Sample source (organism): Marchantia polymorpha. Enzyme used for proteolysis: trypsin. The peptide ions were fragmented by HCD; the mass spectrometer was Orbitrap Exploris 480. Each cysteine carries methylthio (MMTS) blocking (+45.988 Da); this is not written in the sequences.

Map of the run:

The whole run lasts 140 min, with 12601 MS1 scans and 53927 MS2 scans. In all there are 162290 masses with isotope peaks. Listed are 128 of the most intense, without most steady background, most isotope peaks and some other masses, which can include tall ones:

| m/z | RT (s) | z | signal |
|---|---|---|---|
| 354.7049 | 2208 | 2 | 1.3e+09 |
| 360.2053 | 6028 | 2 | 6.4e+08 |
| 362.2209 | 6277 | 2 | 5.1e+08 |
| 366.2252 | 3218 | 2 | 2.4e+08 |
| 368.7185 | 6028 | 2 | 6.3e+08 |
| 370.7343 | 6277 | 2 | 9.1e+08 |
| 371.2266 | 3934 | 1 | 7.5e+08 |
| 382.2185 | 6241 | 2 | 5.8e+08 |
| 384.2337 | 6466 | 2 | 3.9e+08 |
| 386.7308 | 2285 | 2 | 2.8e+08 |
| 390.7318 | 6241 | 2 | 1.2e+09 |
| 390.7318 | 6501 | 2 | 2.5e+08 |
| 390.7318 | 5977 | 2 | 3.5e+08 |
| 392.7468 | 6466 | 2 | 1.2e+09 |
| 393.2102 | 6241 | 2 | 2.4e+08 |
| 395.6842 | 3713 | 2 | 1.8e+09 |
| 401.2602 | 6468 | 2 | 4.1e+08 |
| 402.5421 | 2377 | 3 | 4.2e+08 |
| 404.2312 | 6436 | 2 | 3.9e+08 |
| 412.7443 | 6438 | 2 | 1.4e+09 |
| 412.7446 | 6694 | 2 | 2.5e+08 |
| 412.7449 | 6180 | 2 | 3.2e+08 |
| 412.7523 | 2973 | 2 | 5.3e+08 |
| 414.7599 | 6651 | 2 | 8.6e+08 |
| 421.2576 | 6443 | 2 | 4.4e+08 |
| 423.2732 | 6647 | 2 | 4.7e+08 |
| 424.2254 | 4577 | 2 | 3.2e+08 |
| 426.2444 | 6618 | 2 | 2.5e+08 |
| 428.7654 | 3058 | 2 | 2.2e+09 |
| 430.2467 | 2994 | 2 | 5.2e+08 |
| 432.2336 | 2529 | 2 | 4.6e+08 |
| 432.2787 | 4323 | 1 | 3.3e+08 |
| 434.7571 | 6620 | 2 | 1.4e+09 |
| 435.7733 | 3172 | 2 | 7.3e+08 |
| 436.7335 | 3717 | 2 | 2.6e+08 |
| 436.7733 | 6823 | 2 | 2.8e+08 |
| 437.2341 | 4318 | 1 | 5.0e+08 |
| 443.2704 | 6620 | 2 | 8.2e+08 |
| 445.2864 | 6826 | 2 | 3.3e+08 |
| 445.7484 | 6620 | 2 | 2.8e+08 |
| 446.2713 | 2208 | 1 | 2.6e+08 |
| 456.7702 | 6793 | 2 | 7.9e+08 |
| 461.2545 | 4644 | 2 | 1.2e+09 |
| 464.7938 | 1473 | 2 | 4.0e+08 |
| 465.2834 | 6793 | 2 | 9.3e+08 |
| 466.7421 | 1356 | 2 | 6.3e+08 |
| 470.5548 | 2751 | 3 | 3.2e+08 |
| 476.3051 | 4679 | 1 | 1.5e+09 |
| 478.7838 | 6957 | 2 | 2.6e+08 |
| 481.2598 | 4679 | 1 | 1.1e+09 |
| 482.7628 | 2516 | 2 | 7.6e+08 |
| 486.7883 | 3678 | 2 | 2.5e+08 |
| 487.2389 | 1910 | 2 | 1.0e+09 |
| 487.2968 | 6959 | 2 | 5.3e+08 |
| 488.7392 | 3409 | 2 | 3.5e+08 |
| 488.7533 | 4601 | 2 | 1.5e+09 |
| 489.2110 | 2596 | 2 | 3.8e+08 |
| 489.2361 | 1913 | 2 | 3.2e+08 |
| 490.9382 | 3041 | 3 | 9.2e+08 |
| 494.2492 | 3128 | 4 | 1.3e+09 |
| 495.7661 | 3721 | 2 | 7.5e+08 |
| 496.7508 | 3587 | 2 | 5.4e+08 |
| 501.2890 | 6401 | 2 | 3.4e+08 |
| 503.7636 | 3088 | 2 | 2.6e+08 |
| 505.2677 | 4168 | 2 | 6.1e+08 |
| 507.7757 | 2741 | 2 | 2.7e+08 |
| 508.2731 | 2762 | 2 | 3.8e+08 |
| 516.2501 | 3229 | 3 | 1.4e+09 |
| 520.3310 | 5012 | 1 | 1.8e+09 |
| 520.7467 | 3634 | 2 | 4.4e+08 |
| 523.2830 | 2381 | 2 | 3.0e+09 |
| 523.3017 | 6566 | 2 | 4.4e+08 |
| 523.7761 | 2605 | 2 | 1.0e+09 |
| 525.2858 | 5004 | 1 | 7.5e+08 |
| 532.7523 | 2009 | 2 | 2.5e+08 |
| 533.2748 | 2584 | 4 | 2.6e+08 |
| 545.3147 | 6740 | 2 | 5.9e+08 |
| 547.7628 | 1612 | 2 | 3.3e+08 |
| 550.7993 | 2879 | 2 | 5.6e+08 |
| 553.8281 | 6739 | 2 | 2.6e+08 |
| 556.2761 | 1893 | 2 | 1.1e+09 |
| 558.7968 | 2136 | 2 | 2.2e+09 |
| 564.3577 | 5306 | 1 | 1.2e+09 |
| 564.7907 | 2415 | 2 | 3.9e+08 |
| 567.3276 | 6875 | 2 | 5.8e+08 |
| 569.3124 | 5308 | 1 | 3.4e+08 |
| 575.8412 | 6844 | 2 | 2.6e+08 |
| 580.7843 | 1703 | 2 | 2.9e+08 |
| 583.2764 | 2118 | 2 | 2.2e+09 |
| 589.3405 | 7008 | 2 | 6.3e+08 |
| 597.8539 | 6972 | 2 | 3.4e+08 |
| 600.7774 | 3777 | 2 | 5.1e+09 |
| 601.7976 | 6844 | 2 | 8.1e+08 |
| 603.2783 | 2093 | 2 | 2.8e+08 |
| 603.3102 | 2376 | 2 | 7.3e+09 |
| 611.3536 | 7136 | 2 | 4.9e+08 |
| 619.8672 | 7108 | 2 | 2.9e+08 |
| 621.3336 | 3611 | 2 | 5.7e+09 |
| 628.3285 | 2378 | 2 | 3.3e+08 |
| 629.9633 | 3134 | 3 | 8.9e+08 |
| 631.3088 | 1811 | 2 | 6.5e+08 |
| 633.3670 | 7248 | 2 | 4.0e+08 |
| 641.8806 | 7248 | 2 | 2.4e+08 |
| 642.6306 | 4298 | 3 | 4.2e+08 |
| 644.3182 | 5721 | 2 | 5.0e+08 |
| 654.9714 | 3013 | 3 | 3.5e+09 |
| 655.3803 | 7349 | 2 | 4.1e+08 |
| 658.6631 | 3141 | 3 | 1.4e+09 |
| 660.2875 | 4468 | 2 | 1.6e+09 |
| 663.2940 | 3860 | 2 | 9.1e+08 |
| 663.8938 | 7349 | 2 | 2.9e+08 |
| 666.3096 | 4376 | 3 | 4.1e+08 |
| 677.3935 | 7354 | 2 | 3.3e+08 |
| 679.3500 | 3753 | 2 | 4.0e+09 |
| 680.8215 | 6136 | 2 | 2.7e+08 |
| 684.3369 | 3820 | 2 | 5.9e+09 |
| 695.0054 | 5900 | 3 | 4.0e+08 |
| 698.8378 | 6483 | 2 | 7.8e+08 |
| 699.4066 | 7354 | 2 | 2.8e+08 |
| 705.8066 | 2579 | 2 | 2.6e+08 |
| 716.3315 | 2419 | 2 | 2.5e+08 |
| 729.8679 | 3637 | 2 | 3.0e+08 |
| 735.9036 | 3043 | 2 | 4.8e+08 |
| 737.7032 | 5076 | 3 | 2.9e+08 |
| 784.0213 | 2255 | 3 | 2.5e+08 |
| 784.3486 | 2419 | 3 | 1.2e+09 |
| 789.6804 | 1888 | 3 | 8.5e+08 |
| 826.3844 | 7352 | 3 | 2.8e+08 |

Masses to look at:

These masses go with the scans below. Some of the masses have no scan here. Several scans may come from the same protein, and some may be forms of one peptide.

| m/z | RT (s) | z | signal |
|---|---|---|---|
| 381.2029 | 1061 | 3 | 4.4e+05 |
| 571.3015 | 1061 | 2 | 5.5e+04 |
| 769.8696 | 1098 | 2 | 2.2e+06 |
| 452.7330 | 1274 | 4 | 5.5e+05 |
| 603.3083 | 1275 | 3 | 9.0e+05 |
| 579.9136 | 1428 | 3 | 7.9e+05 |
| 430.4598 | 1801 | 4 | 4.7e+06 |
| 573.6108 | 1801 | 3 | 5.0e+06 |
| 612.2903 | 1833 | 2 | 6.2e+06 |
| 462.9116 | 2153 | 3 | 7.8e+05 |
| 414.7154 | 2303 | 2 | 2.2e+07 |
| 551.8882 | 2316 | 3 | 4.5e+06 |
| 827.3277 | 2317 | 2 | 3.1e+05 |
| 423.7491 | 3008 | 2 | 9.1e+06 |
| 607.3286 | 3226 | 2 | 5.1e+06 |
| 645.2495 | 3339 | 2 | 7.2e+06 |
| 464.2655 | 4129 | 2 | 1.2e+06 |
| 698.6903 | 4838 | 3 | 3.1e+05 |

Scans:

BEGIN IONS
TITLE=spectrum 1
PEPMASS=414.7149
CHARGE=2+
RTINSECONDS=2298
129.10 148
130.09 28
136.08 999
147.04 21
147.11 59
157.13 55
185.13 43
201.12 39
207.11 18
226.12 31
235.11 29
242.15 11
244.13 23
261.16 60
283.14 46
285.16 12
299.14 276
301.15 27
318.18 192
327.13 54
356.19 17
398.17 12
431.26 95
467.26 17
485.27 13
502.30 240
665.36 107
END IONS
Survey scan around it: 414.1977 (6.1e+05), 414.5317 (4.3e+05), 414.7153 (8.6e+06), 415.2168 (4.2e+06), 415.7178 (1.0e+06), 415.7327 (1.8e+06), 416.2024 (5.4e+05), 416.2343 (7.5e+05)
Peak annotations:
- 147.11: y(1) +K
- 261.16: y(2) +N
- 318.18: y(3) +G
- 431.26: y(4) +I
- 502.30: y(5) +A
- 665.36: y(6) +Y
- 327.13: b(2) +YY
- 398.17: b(3) +A
- 129.10: y(1)-H2O
- 130.09: y(1)-NH3
- 244.13: y(2)-NH3
- 301.15: y(3)-NH3
- 485.27: y(5)-NH3
- 299.14: a(2)
- 157.13: int AI-CO
- 185.13: int AI
- 207.11: int YA-CO
- 235.11: int YA
- 242.15: int AIG
- 285.16: int IGN
- 356.19: int AIGN
- 136.08: immonium Y
Shortlist:
- YYAIGNK: 99%
From: Kinesin motor domain-containing protein (AXG93_3242s1210, A0A176WHD9)

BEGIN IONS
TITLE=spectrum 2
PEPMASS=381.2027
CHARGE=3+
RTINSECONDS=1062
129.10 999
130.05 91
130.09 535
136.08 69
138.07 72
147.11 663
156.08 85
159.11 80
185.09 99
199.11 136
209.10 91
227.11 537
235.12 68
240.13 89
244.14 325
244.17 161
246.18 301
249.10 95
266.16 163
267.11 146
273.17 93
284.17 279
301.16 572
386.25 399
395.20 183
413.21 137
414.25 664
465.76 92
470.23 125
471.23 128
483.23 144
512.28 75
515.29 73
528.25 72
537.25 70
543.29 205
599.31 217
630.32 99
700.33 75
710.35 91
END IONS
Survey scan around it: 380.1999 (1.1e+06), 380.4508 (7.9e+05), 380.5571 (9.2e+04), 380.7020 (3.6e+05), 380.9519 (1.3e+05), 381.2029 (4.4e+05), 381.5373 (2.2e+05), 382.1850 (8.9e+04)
Peak annotations:
- 147.11: y(1) +K
- 284.17: y(2) +H
- 413.21: y(3) +E
- 512.28: y(4) +V
- 599.31: y(5) +S
- 244.14: b(2) +RS
- 301.16: b(3) +G
- 414.25: b(4) +L
- 543.29: b(5) +E
- 630.32: b(6) +S
- 129.10: y(1)-H2O
- 130.09: y(1)-NH3
- 266.16: y(2)-H2O
- 395.20: y(3)-H2O
- 710.35: y(6)-H2O
- 227.11: b(2)-NH3
- 273.17: a(3)
- 386.25: a(4)
- 515.29: a(5)
- 249.10: int EH-H2O
- 267.11: int EH
Shortlist:
- RSGLESVEHK: 99%
From: Kinesin motor domain-containing protein (AXG93_3242s1210, A0A176WHD9)

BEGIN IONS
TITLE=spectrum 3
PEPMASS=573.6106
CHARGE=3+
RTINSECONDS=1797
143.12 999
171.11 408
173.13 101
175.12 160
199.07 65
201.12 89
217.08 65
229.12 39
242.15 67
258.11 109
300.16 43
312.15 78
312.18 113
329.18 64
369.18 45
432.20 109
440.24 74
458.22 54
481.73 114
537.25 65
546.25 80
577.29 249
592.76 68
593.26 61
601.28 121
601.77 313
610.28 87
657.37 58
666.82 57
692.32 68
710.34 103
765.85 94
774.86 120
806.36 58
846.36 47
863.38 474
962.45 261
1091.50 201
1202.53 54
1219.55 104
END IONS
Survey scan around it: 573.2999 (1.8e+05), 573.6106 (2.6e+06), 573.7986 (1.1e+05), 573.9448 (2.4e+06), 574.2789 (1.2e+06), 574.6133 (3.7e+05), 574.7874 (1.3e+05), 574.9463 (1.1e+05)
Peak annotations:
- 175.12: y(1) +R
- 312.18: y(2) +H
- 577.29: y(4) +HQ
- 692.32: y(5) +D
- 806.36: y(6) +N
- 863.38: y(7) +G
- 432.20: y(7)^2
- 962.45: y(8) +V
- 481.73: y(8)^2
- 1091.50: y(9) +E
- 546.25: y(9)^2
- 1219.55: y(10) +Q
- 610.28: y(10)^2
- 666.82: y(11)^2 +I
- 710.34: y(12)^2 +S
- 774.86: y(13)^2 +E
- 171.11: b(2) +AV
- 300.16: b(3) +E
- 846.36: y(7)-NH3
- 537.25: y(9)-H2O^2
- 1202.53: y(10)-NH3
- 601.28: y(10)-H2O^2
- 601.77: y(10)-NH3^2
- 765.85: y(13)-H2O^2
- 369.18: b(4)-H2O
- 143.12: a(2)
- 173.13: int SI-CO
- 199.07: int ES-H2O
- 201.12: int SI
- 217.08: int ES
- 229.12: int VE
- 242.15: int IQ
- 258.11: int QE
- 329.18: int SIQ
- 458.22: int ESIQ
Shortlist:
- AVESIQEVGNDHQHR: 99%
From: Kinesin motor domain-containing protein (AXG93_3242s1210, A0A176WHD9)

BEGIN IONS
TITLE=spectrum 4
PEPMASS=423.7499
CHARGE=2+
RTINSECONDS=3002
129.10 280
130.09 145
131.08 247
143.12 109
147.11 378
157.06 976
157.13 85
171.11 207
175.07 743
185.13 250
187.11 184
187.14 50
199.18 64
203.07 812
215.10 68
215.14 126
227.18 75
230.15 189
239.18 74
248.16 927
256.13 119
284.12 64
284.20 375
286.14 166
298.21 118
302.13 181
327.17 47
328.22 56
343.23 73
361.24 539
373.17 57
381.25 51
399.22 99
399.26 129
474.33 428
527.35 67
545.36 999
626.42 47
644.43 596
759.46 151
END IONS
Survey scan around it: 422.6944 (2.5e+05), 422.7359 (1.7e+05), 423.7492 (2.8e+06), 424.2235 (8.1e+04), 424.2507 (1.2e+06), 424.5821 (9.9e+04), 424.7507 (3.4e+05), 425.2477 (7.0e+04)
Peak annotations:
- 147.11: y(1) +K
- 248.16: y(2) +T
- 361.24: y(3) +L
- 474.33: y(4) +L
- 545.36: y(5) +A
- 644.43: y(6) +V
- 759.46: y(7) +D
- 203.07: b(2) +SD
- 302.13: b(3) +V
- 373.17: b(4) +A
- 129.10: y(1)-H2O
- 130.09: y(1)-NH3
- 230.15: y(2)-H2O
- 343.23: y(3)-H2O
- 527.35: y(5)-H2O
- 626.42: y(6)-H2O
- 284.12: b(3)-H2O
- 175.07: a(2)
- 143.12: int VA-CO
- 157.13: int AL-CO
- 171.11: int VA
- 185.13: int AL
- 187.11: int DV-CO
- 187.14: int LT-CO
- 199.18: int LL-CO
- 215.10: int DV
- 215.14: int LT
- 227.18: int LL
- 284.20: int VAL
- 286.14: int DVA
- 298.21: int ALL
- 328.22: int LLT
- 399.22: int DVAL
- 399.26: int ALLT
Shortlist:
- SDVALLTK: 99%
From: Kinesin motor domain-containing protein (AXG93_3242s1210, A0A176WHD9)

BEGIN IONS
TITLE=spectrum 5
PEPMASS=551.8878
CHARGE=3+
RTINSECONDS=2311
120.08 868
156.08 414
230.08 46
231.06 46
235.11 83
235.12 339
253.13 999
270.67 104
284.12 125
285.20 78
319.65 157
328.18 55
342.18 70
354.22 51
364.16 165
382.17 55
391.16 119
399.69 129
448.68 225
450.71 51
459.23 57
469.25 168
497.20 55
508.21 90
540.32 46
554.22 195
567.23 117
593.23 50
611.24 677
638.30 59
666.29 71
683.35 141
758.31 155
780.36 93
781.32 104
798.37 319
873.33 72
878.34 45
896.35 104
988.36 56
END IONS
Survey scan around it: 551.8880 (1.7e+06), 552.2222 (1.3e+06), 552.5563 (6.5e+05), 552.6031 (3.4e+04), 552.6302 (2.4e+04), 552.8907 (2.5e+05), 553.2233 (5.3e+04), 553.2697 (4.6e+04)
Peak annotations:
- 156.08: y(1) +H
- 253.13: y(2) +P
- 382.17: y(3) +E
- 497.20: y(4) +D
- 554.22: y(5) +G
- 611.24: y(6) +G
- 758.31: y(7) +F
- 873.33: y(8) +D
- 988.36: y(9) +D
- 285.20: b(2) +RK
- 567.23: b(4) +S(+79.97)D
- 284.12: b(4)^2
- 666.29: b(5) +V
- 781.32: b(6) +D
- 391.16: b(6)^2
- 896.35: b(7) +D
- 448.68: b(7)^2
- 235.12: y(2)-H2O
- 364.16: y(3)-H2O
- 593.23: y(6)-H2O
- 354.22: b(3)-H3PO4
- 469.25: b(4)-H3PO4
- 683.35: b(6)-H3PO4
- 342.18: b(6)-H3PO4^2
- 798.37: b(7)-H3PO4
- 878.34: b(7)-H2O
- 399.69: b(7)-H3PO4^2
- 638.30: a(5)
- 230.08: int GGD
- 231.06: int DD
- 120.08: immonium F
Shortlist:
- RKS(+79.97)DVDDFGGDEPH: 95%
From: Kinesin motor domain-containing protein (AXG93_3242s1210, A0A176WHD9)

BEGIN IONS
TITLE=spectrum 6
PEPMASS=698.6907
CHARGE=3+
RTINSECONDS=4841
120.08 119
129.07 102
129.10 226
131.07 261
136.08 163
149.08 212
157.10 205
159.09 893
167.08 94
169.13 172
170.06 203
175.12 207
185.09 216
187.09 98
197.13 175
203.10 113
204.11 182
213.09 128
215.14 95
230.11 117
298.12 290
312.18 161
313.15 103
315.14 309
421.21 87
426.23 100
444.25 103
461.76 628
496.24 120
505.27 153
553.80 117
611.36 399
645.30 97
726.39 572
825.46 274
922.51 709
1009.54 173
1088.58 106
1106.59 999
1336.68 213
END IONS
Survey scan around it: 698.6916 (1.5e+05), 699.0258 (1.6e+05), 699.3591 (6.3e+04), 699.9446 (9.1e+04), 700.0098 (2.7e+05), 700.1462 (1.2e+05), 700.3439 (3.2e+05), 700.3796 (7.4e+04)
Peak annotations:
- 175.12: y(1) +R
- 312.18: y(2) +H
- 611.36: y(5) +SVI
- 726.39: y(6) +D
- 825.46: y(7) +V
- 922.51: y(8) +P
- 461.76: y(8)^2
- 1009.54: y(9) +S
- 505.27: y(9)^2
- 1106.59: y(10) +P
- 553.80: y(10)^2
- 1336.68: y(12) +TE
- 315.14: b(2) +WQ
- 645.30: b(5) +TTQ
- 1088.58: y(10)-H2O
- 298.12: b(2)-NH3
- 157.10: int PS-CO
- 167.08: int PS-H2O
- 169.13: int PV-CO
- 185.09: int PS
- 197.13: int PV
- 203.10: int TT
- 215.14: int LT
- 230.11: int QT
- 444.25: int TTQL
- 496.24: int PSPVD
- 159.09: immonium W
Shortlist:
- WQTTQLTEPSPVDSVIHR: 99%
From: CG-1 domain-containing protein (AXG93_3016s1380, A0A176WCI9)

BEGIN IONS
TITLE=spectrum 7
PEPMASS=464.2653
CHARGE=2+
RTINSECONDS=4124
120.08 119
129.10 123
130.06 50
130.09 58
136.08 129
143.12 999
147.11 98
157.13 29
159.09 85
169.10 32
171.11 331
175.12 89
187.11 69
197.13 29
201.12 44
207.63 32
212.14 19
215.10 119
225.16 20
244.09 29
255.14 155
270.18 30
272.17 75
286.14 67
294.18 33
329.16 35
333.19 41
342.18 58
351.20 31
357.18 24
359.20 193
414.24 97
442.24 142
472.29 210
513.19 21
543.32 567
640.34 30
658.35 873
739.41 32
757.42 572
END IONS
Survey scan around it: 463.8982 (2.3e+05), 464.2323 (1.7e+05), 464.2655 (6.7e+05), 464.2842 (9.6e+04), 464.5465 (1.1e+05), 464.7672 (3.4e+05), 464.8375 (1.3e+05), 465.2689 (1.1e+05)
Peak annotations:
- 175.12: y(1) +R
- 272.17: y(2) +P
- 359.20: y(3) +S
- 472.29: y(4) +L
- 543.32: y(5) +A
- 658.35: y(6) +D
- 757.42: y(7) +V
- 171.11: b(2) +GI
- 270.18: b(3) +V
- 255.14: y(2)-NH3
- 342.18: y(3)-NH3
- 640.34: y(6)-H2O
- 739.41: y(7)-H2O
- 143.12: a(2)
- 187.11: int VD-CO
- 201.12: int LS
- 215.10: int VD
- 286.14: int VDA
Shortlist:
- GIVDALSPR: 99%
From: CG-1 domain-containing protein (AXG93_3016s1380, A0A176WCI9)

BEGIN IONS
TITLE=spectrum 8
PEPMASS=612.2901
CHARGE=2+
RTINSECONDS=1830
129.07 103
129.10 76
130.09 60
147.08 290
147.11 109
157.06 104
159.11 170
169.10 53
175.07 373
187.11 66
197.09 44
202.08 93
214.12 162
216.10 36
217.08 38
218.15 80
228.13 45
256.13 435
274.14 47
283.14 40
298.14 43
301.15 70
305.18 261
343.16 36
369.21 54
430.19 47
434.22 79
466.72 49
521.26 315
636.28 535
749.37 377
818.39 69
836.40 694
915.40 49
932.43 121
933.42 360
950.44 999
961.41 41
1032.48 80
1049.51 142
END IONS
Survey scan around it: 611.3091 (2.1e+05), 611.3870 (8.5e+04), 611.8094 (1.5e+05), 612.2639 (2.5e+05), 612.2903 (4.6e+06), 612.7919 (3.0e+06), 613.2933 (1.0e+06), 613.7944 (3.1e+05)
Peak annotations:
- 147.11: y(1) +K
- 218.15: y(2) +A
- 305.18: y(3) +S
- 434.22: y(4) +E
- 521.26: y(5) +S
- 636.28: y(6) +D
- 749.37: y(7) +L
- 836.40: y(8) +S
- 950.44: y(9) +N
- 1049.51: y(10) +V
- 175.07: b(2) +SS
- 274.14: b(3) +V
- 129.10: y(1)-H2O
- 130.09: y(1)-NH3
- 818.39: y(8)-H2O
- 932.43: y(9)-H2O
- 933.42: y(9)-NH3
- 466.72: y(9)-H2O^2
- 1032.48: y(10)-NH3
- 157.06: b(2)-H2O
- 256.13: b(3)-H2O
- 147.08: a(2)
- 159.11: int SV-CO
- 169.10: int SV-H2O
- 187.11: int SV
- 202.08: int NS
- 214.12: int VN
- 217.08: int SE
- 283.14: int SVN-H2O
- 301.15: int SVN
- 430.19: int NSLD
Shortlist:
- SSVNSLDSESAK: 99%
From: Kinesin motor domain-containing protein (AXG93_3242s1210, A0A176WHD9)

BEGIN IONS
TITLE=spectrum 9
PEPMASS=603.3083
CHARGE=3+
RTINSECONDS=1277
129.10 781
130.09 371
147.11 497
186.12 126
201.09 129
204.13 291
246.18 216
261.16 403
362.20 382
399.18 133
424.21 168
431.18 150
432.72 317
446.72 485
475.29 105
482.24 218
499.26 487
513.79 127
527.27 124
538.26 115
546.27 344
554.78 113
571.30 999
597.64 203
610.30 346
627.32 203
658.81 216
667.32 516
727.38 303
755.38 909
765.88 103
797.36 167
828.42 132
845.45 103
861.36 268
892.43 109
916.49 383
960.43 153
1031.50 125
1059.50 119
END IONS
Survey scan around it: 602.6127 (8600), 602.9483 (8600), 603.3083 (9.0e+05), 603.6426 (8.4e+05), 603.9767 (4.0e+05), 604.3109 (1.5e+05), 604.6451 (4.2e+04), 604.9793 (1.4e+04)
Peak annotations:
- 147.11: y(1) +K
- 204.13: y(2) +G
- 261.16: y(3) +G
- 362.20: y(4) +T
- 475.29: y(5) +L
- 845.45: y(8) +QQN
- 916.49: y(9) +A
- 527.27: y(10)^2 +H
- 499.26: b(5)
- 627.32: b(6) +Q
- 755.38: b(7) +Q
- 892.43: b(8) +H
- 446.72: b(8)^2
- 482.24: b(9)^2 +A
- 546.27: b(10)^2 +Q
- 610.30: b(11)^2 +Q
- 667.32: b(12)^2 +N
- 129.10: y(1)-H2O
- 130.09: y(1)-NH3
- 186.12: y(2)-H2O
- 828.42: y(8)-NH3
- 658.81: b(12)-NH3^2
- 765.88: b(14)-NH3^2
- 727.38: a(7)
- 597.64: p-NH3^3
Shortlist:
- LRGGDQQHAQQNLTGGK: 99%
From: Kinesin motor domain-containing protein (AXG93_3242s1210, A0A176WHD9)

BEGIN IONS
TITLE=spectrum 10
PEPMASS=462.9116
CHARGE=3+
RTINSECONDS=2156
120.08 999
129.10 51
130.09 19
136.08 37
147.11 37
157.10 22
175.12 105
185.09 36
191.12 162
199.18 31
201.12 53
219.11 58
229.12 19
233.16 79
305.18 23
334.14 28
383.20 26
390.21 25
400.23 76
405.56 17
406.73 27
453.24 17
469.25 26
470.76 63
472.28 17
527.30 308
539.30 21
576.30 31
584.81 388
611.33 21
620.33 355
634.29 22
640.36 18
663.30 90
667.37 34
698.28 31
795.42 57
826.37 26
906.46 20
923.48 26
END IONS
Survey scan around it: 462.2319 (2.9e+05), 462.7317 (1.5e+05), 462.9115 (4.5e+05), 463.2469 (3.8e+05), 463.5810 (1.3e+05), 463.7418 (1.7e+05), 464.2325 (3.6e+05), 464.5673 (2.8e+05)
Peak annotations:
- 175.12: y(1) +R
- 400.23: y(3) +PQ
- 406.73: y(6)^2 +QQR
- 470.76: y(7)^2 +Q
- 527.30: y(8)^2 +L
- 584.81: y(9)^2 +D
- 390.21: y(9)^3
- 620.33: y(10)^2 +A
- 219.11: b(2) +FA
- 334.14: b(3) +D
- 383.20: y(3)-NH3
- 539.30: y(4)-NH3
- 667.37: y(5)-NH3
- 795.42: y(6)-NH3
- 923.48: y(7)-NH3
- 576.30: y(9)-NH3^2
- 611.33: y(10)-H2O^2
- 191.12: a(2)
- 201.12: int DL-CO
- 229.12: int DL
- 120.08: immonium F
Shortlist:
- FADLQQQRPQR: 99%
From: CG-1 domain-containing protein (AXG93_3016s1380, A0A176WCI9)

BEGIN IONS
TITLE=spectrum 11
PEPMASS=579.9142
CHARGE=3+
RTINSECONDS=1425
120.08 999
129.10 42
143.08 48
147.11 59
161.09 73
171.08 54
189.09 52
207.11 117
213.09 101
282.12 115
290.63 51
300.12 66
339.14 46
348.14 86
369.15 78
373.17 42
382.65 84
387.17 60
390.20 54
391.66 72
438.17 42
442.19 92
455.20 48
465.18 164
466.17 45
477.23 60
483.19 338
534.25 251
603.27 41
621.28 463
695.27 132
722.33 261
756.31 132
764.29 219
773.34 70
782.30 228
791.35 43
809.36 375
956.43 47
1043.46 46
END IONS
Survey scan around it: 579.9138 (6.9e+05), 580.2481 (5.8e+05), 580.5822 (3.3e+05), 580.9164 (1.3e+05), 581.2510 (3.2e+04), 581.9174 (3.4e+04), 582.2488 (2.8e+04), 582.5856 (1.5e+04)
Peak annotations:
- 147.11: y(1) +K
- 390.20: y(3) +NE
- 477.23: y(4) +S
- 534.25: y(5) +G
- 621.28: y(6) +S
- 722.33: y(7) +T
- 809.36: y(8) +S
- 956.43: y(9) +F
- 1043.46: y(10) +S
- 282.12: b(3) +SGH
- 369.15: b(4) +S
- 483.19: b(5) +N
- 290.63: b(6)^2 +P
- 695.27: b(7) +D
- 348.14: b(7)^2
- 782.30: b(8) +S
- 391.66: b(8)^2
- 129.10: y(1)-H2O
- 373.17: y(3)-NH3
- 603.27: y(6)-H2O
- 791.35: y(8)-H2O
- 466.17: b(5)-NH3
- 764.29: b(8)-H2O
- 382.65: b(8)-H2O^2
- 455.20: a(5)
- 161.09: int ST-CO
- 171.08: int ST-H2O
- 189.09: int ST
- 213.09: int PD
- 300.12: int PDS
- 339.14: int HSN
- 120.08: immonium F
Shortlist:
- SGHSNPDSFSTSGSNEK: 99%
From: CG-1 domain-containing protein (AXG93_3016s1380, A0A176WCI9)

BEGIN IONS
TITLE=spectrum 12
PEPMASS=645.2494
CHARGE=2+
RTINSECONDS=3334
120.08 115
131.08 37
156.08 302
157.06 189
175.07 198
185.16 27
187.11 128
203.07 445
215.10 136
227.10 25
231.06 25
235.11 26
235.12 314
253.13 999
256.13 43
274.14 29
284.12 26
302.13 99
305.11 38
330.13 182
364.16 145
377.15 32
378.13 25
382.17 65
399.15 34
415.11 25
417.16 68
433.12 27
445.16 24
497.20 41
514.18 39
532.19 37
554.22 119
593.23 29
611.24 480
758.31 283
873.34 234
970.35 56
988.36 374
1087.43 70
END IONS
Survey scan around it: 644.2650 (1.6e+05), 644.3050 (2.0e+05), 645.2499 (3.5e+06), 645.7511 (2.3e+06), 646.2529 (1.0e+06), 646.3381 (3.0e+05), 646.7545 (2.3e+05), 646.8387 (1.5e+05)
Relative to scan 5, this peptide measures about 364.16 Da lighter. Shared peaks include that scan's y(2), y(3), y(4), y(5), y(6), y(7), y(8) and y(9). Moved by the same mass: scan 5's b(4) to 203.07 (b(2) here), b(5) to 302.13 (b(3) here), b(6) to 417.16 (b(4) here), b(7) to 532.19 (b(5) here).
Peak annotations:
- 156.08: y(1) +H
- 253.13: y(2) +P
- 382.17: y(3) +E
- 497.20: y(4) +D
- 554.22: y(5) +G
- 611.24: y(6) +G
- 758.31: y(7) +F
- 873.34: y(8) +D
- 988.36: y(9) +D
- 1087.43: y(10) +V
- 203.07: b(2) +SD
- 302.13: b(3) +V
- 417.16: b(4) +D
- 532.19: b(5) +D
- 235.12: y(2)-H2O
- 364.16: y(3)-H2O
- 593.23: y(6)-H2O
- 970.35: y(9)-H2O
- 284.12: b(3)-H2O
- 399.15: b(4)-H2O
- 514.18: b(5)-H2O
- 175.07: a(2)
- 274.14: a(3)
- 187.11: int DV-CO
- 215.10: int DV
- 227.10: int EP
- 231.06: int DD
- 330.13: int DVD
- 377.15: int DFGG
- 378.13: int DDF
- 445.16: int DVDD
- 120.08: immonium F
Shortlist:
- SDVDDFGGDEPH: 99%
From: Kinesin motor domain-containing protein (AXG93_3242s1210, A0A176WHD9)

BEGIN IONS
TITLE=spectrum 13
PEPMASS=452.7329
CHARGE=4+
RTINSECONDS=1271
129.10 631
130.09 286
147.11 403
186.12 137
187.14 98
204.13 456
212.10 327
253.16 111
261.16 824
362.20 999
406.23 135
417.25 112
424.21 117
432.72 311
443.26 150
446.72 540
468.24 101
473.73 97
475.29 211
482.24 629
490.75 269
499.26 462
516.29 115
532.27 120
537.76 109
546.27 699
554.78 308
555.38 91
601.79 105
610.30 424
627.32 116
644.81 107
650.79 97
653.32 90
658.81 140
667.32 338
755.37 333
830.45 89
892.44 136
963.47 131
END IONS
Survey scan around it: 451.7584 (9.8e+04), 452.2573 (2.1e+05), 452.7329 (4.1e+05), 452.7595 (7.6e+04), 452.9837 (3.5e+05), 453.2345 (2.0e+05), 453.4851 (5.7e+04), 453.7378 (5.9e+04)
Same neutral mass as scan 9, in a different charge state and at about the same time. The peaks in common include scan 9's b(10)^2, b(11)^2, b(12)^2, y(1), y(2), y(3), y(4) and y(5).
Peak annotations:
- 147.11: y(1) +K
- 204.13: y(2) +G
- 261.16: y(3) +G
- 362.20: y(4) +T
- 475.29: y(5) +L
- 499.26: b(5)
- 627.32: b(6) +Q
- 755.37: b(7) +Q
- 892.44: b(8) +H
- 446.72: b(8)^2
- 963.47: b(9) +A
- 482.24: b(9)^2
- 546.27: b(10)^2 +Q
- 610.30: b(11)^2 +Q
- 667.32: b(12)^2 +N
- 129.10: y(1)-H2O
- 130.09: y(1)-NH3
- 186.12: y(2)-H2O
- 253.16: b(2)-NH3
- 473.73: b(9)-NH3^2
- 537.76: b(10)-NH3^2
- 601.79: b(11)-NH3^2
- 658.81: b(12)-NH3^2
Shortlist:
- LRGGDQQHAQQNLTGGK: 99%
From: Kinesin motor domain-containing protein (AXG93_3242s1210, A0A176WHD9)

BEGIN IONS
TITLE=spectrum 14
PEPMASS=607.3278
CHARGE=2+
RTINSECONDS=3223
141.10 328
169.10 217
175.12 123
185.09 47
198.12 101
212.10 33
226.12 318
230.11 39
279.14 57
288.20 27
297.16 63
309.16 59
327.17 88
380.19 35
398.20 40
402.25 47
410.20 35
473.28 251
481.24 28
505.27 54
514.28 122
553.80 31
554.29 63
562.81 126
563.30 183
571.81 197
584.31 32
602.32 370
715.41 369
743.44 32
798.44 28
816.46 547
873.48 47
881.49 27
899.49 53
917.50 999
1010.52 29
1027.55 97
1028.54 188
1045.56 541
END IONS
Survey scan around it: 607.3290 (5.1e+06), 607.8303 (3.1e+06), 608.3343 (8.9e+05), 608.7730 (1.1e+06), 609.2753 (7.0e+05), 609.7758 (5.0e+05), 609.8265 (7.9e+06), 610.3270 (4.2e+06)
Peak annotations:
- 175.12: y(1) +R
- 288.20: y(2) +L
- 402.25: y(3) +N
- 473.28: y(4) +A
- 602.32: y(5) +E
- 715.41: y(6) +L
- 816.46: y(7) +T
- 917.50: y(8) +T
- 1045.56: y(9) +Q
- 571.81: y(10)^2 +P
- 169.10: b(2) +AP
- 297.16: b(3) +Q
- 398.20: b(4) +T
- 584.31: y(5)-H2O
- 798.44: y(7)-H2O
- 899.49: y(8)-H2O
- 1027.55: y(9)-H2O
- 1028.54: y(9)-NH3
- 514.28: y(9)-H2O^2
- 562.81: y(10)-H2O^2
- 563.30: y(10)-NH3^2
- 279.14: b(3)-H2O
- 380.19: b(4)-H2O
- 481.24: b(5)-H2O
- 141.10: a(2)
- 198.12: int PQ-CO
- 212.10: int QT-H2O
- 226.12: int PQ
- 230.11: int QT
- 309.16: int PQT-H2O
- 327.17: int PQT
Shortlist:
- APQTTLEANLR: 99%
From: CG-1 domain-containing protein (AXG93_3016s1380, A0A176WCI9)

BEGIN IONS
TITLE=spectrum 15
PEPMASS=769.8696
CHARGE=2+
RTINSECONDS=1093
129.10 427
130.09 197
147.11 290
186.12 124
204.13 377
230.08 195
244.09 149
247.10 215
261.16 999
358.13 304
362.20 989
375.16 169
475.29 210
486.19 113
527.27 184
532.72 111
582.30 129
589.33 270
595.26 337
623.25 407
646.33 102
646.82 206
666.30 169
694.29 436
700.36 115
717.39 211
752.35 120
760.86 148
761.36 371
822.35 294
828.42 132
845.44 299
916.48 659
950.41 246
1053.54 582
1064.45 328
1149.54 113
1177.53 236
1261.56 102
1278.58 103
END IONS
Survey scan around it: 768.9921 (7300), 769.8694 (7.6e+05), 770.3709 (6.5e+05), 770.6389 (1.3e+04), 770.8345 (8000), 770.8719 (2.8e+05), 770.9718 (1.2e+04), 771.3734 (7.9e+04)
Against scan 13, this peptide measures about 269.18 Da lighter. Recurring here: scan 13's y(1), y(2), y(3), y(4) and y(5). Moved by the same mass, divided by the ion's charge: scan 13's b(6) to 358.13 (b(4) here), b(7) to 486.19 (b(5) here), b(8) to 623.25 (b(6) here), b(9) to 694.29 (b(7) here), b(12)^2 to 532.72 (b(10)^2 here).
Peak annotations:
- 147.11: y(1) +K
- 204.13: y(2) +G
- 261.16: y(3) +G
- 362.20: y(4) +T
- 475.29: y(5) +L
- 589.33: y(6) +N
- 717.39: y(7) +Q
- 845.44: y(8) +Q
- 916.48: y(9) +A
- 1053.54: y(10) +H
- 527.27: y(10)^2
- 230.08: b(3) +GGD
- 358.13: b(4) +Q
- 486.19: b(5) +Q
- 623.25: b(6) +H
- 694.29: b(7) +A
- 822.35: b(8) +Q
- 950.41: b(9) +Q
- 1064.45: b(10) +N
- 532.72: b(10)^2
- 1177.53: b(11) +L
- 1278.58: b(12) +T
- 129.10: y(1)-H2O
- 130.09: y(1)-NH3
- 186.12: y(2)-H2O
- 700.36: y(7)-NH3
- 828.42: y(8)-NH3
- 582.30: y(11)-H2O^2
- 646.33: y(12)-H2O^2
- 646.82: y(12)-NH3^2
- 1261.56: b(12)-NH3
- 595.26: a(6)
- 666.30: a(7)
- 1149.54: a(11)
- 760.86: p-H2O^2
- 761.36: p-NH3^2
- 244.09: int DQ
Shortlist:
- GGDQQHAQQNLTGGK: 99%
From: Kinesin motor domain-containing protein (AXG93_3242s1210, A0A176WHD9)

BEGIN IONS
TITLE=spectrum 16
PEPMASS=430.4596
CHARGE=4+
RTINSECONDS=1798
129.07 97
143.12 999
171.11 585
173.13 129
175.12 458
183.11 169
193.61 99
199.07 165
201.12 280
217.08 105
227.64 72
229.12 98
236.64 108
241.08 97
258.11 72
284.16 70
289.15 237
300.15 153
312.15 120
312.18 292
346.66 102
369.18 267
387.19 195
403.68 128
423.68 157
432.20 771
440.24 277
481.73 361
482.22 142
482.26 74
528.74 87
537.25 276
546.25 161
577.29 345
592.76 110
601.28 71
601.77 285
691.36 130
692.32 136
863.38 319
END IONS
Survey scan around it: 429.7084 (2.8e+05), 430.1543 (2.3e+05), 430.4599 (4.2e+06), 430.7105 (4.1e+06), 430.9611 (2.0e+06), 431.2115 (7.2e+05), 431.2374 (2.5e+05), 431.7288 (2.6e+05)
Same neutral mass as scan 3, at another charge and at about the same time. The peaks in common include scan 3's y(1), y(2), y(4), y(5), y(7), y(7)^2, y(8)^2 and y(9)^2.
Peak annotations:
- 175.12: y(1) +R
- 312.18: y(2) +H
- 440.24: y(3) +Q
- 577.29: y(4) +H
- 289.15: y(4)^2
- 692.32: y(5) +D
- 346.66: y(5)^2
- 403.68: y(6)^2 +N
- 863.38: y(7) +G
- 432.20: y(7)^2
- 481.73: y(8)^2 +V
- 546.25: y(9)^2 +E
- 171.11: b(2) +AV
- 300.15: b(3) +E
- 387.19: b(4) +S
- 423.68: y(7)-NH3^2
- 537.25: y(9)-H2O^2
- 601.28: y(10)-H2O^2
- 601.77: y(10)-NH3^2
- 369.18: b(4)-H2O
- 482.26: b(5)-H2O
- 143.12: a(2)
- 173.13: int SI-CO
- 183.11: int SI-H2O
- 199.07: int ES-H2O
- 201.12: int SI
- 217.08: int ES
- 229.12: int VE
- 258.11: int QE
Shortlist:
- AVESIQEVGNDHQHR: 99%
From: Kinesin motor domain-containing protein (AXG93_3242s1210, A0A176WHD9)

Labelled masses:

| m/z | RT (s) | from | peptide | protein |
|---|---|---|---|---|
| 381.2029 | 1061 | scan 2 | RSGLESVEHK | Kinesin motor domain-containing protein (A0A176WHD9) |
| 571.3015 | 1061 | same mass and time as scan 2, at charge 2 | RSGLESVEHK | Kinesin motor domain-containing protein (A0A176WHD9) |
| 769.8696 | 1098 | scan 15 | GGDQQHAQQNLTGGK | Kinesin motor domain-containing protein (A0A176WHD9) |
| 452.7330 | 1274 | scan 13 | LRGGDQQHAQQNLTGGK | Kinesin motor domain-containing protein (A0A176WHD9) |
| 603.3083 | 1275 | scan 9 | LRGGDQQHAQQNLTGGK | Kinesin motor domain-containing protein (A0A176WHD9) |
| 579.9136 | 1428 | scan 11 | SGHSNPDSFSTSGSNEK | CG-1 domain-containing protein (A0A176WCI9) |
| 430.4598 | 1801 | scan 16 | AVESIQEVGNDHQHR | Kinesin motor domain-containing protein (A0A176WHD9) |
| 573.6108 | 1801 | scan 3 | AVESIQEVGNDHQHR | Kinesin motor domain-containing protein (A0A176WHD9) |
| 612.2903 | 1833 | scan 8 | SSVNSLDSESAK | Kinesin motor domain-containing protein (A0A176WHD9) |
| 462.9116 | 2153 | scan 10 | FADLQQQRPQR | CG-1 domain-containing protein (A0A176WCI9) |
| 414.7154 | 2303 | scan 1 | YYAIGNK | Kinesin motor domain-containing protein (A0A176WHD9) |
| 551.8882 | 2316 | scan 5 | RKS(+79.97)DVDDFGGDEPH | Kinesin motor domain-containing protein (A0A176WHD9) |
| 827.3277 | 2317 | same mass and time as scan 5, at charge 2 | RKS(+79.97)DVDDFGGDEPH | Kinesin motor domain-containing protein (A0A176WHD9) |
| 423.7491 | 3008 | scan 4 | SDVALLTK | Kinesin motor domain-containing protein (A0A176WHD9) |
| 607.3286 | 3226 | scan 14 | APQTTLEANLR | CG-1 domain-containing protein (A0A176WCI9) |
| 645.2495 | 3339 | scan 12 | SDVDDFGGDEPH | Kinesin motor domain-containing protein (A0A176WHD9) |
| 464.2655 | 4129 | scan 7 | GIVDALSPR | CG-1 domain-containing protein (A0A176WCI9) |
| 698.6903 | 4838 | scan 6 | WQTTQLTEPSPVDSVIHR | CG-1 domain-containing protein (A0A176WCI9) |

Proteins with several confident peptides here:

- Scans 1, 2, 3, 4, 5, 8, 9, 12, 13, 15 and 16: 9 peptides of Kinesin motor domain-containing protein (AXG93_3242s1210, A0A176WHD9). These scans cover residues 833-849, 859-865, 973-982, 992-999, 1083-1097, 1227-1238 and 1258-1271 of its 1271 residues.
- Scans 6, 7, 10, 11 and 14: 5 peptides of CG-1 domain-containing protein (AXG93_3016s1380, A0A176WCI9). These scans cover residues 288-298, 432-440, 445-455, 477-494 and 522-538 of its 1257 residues.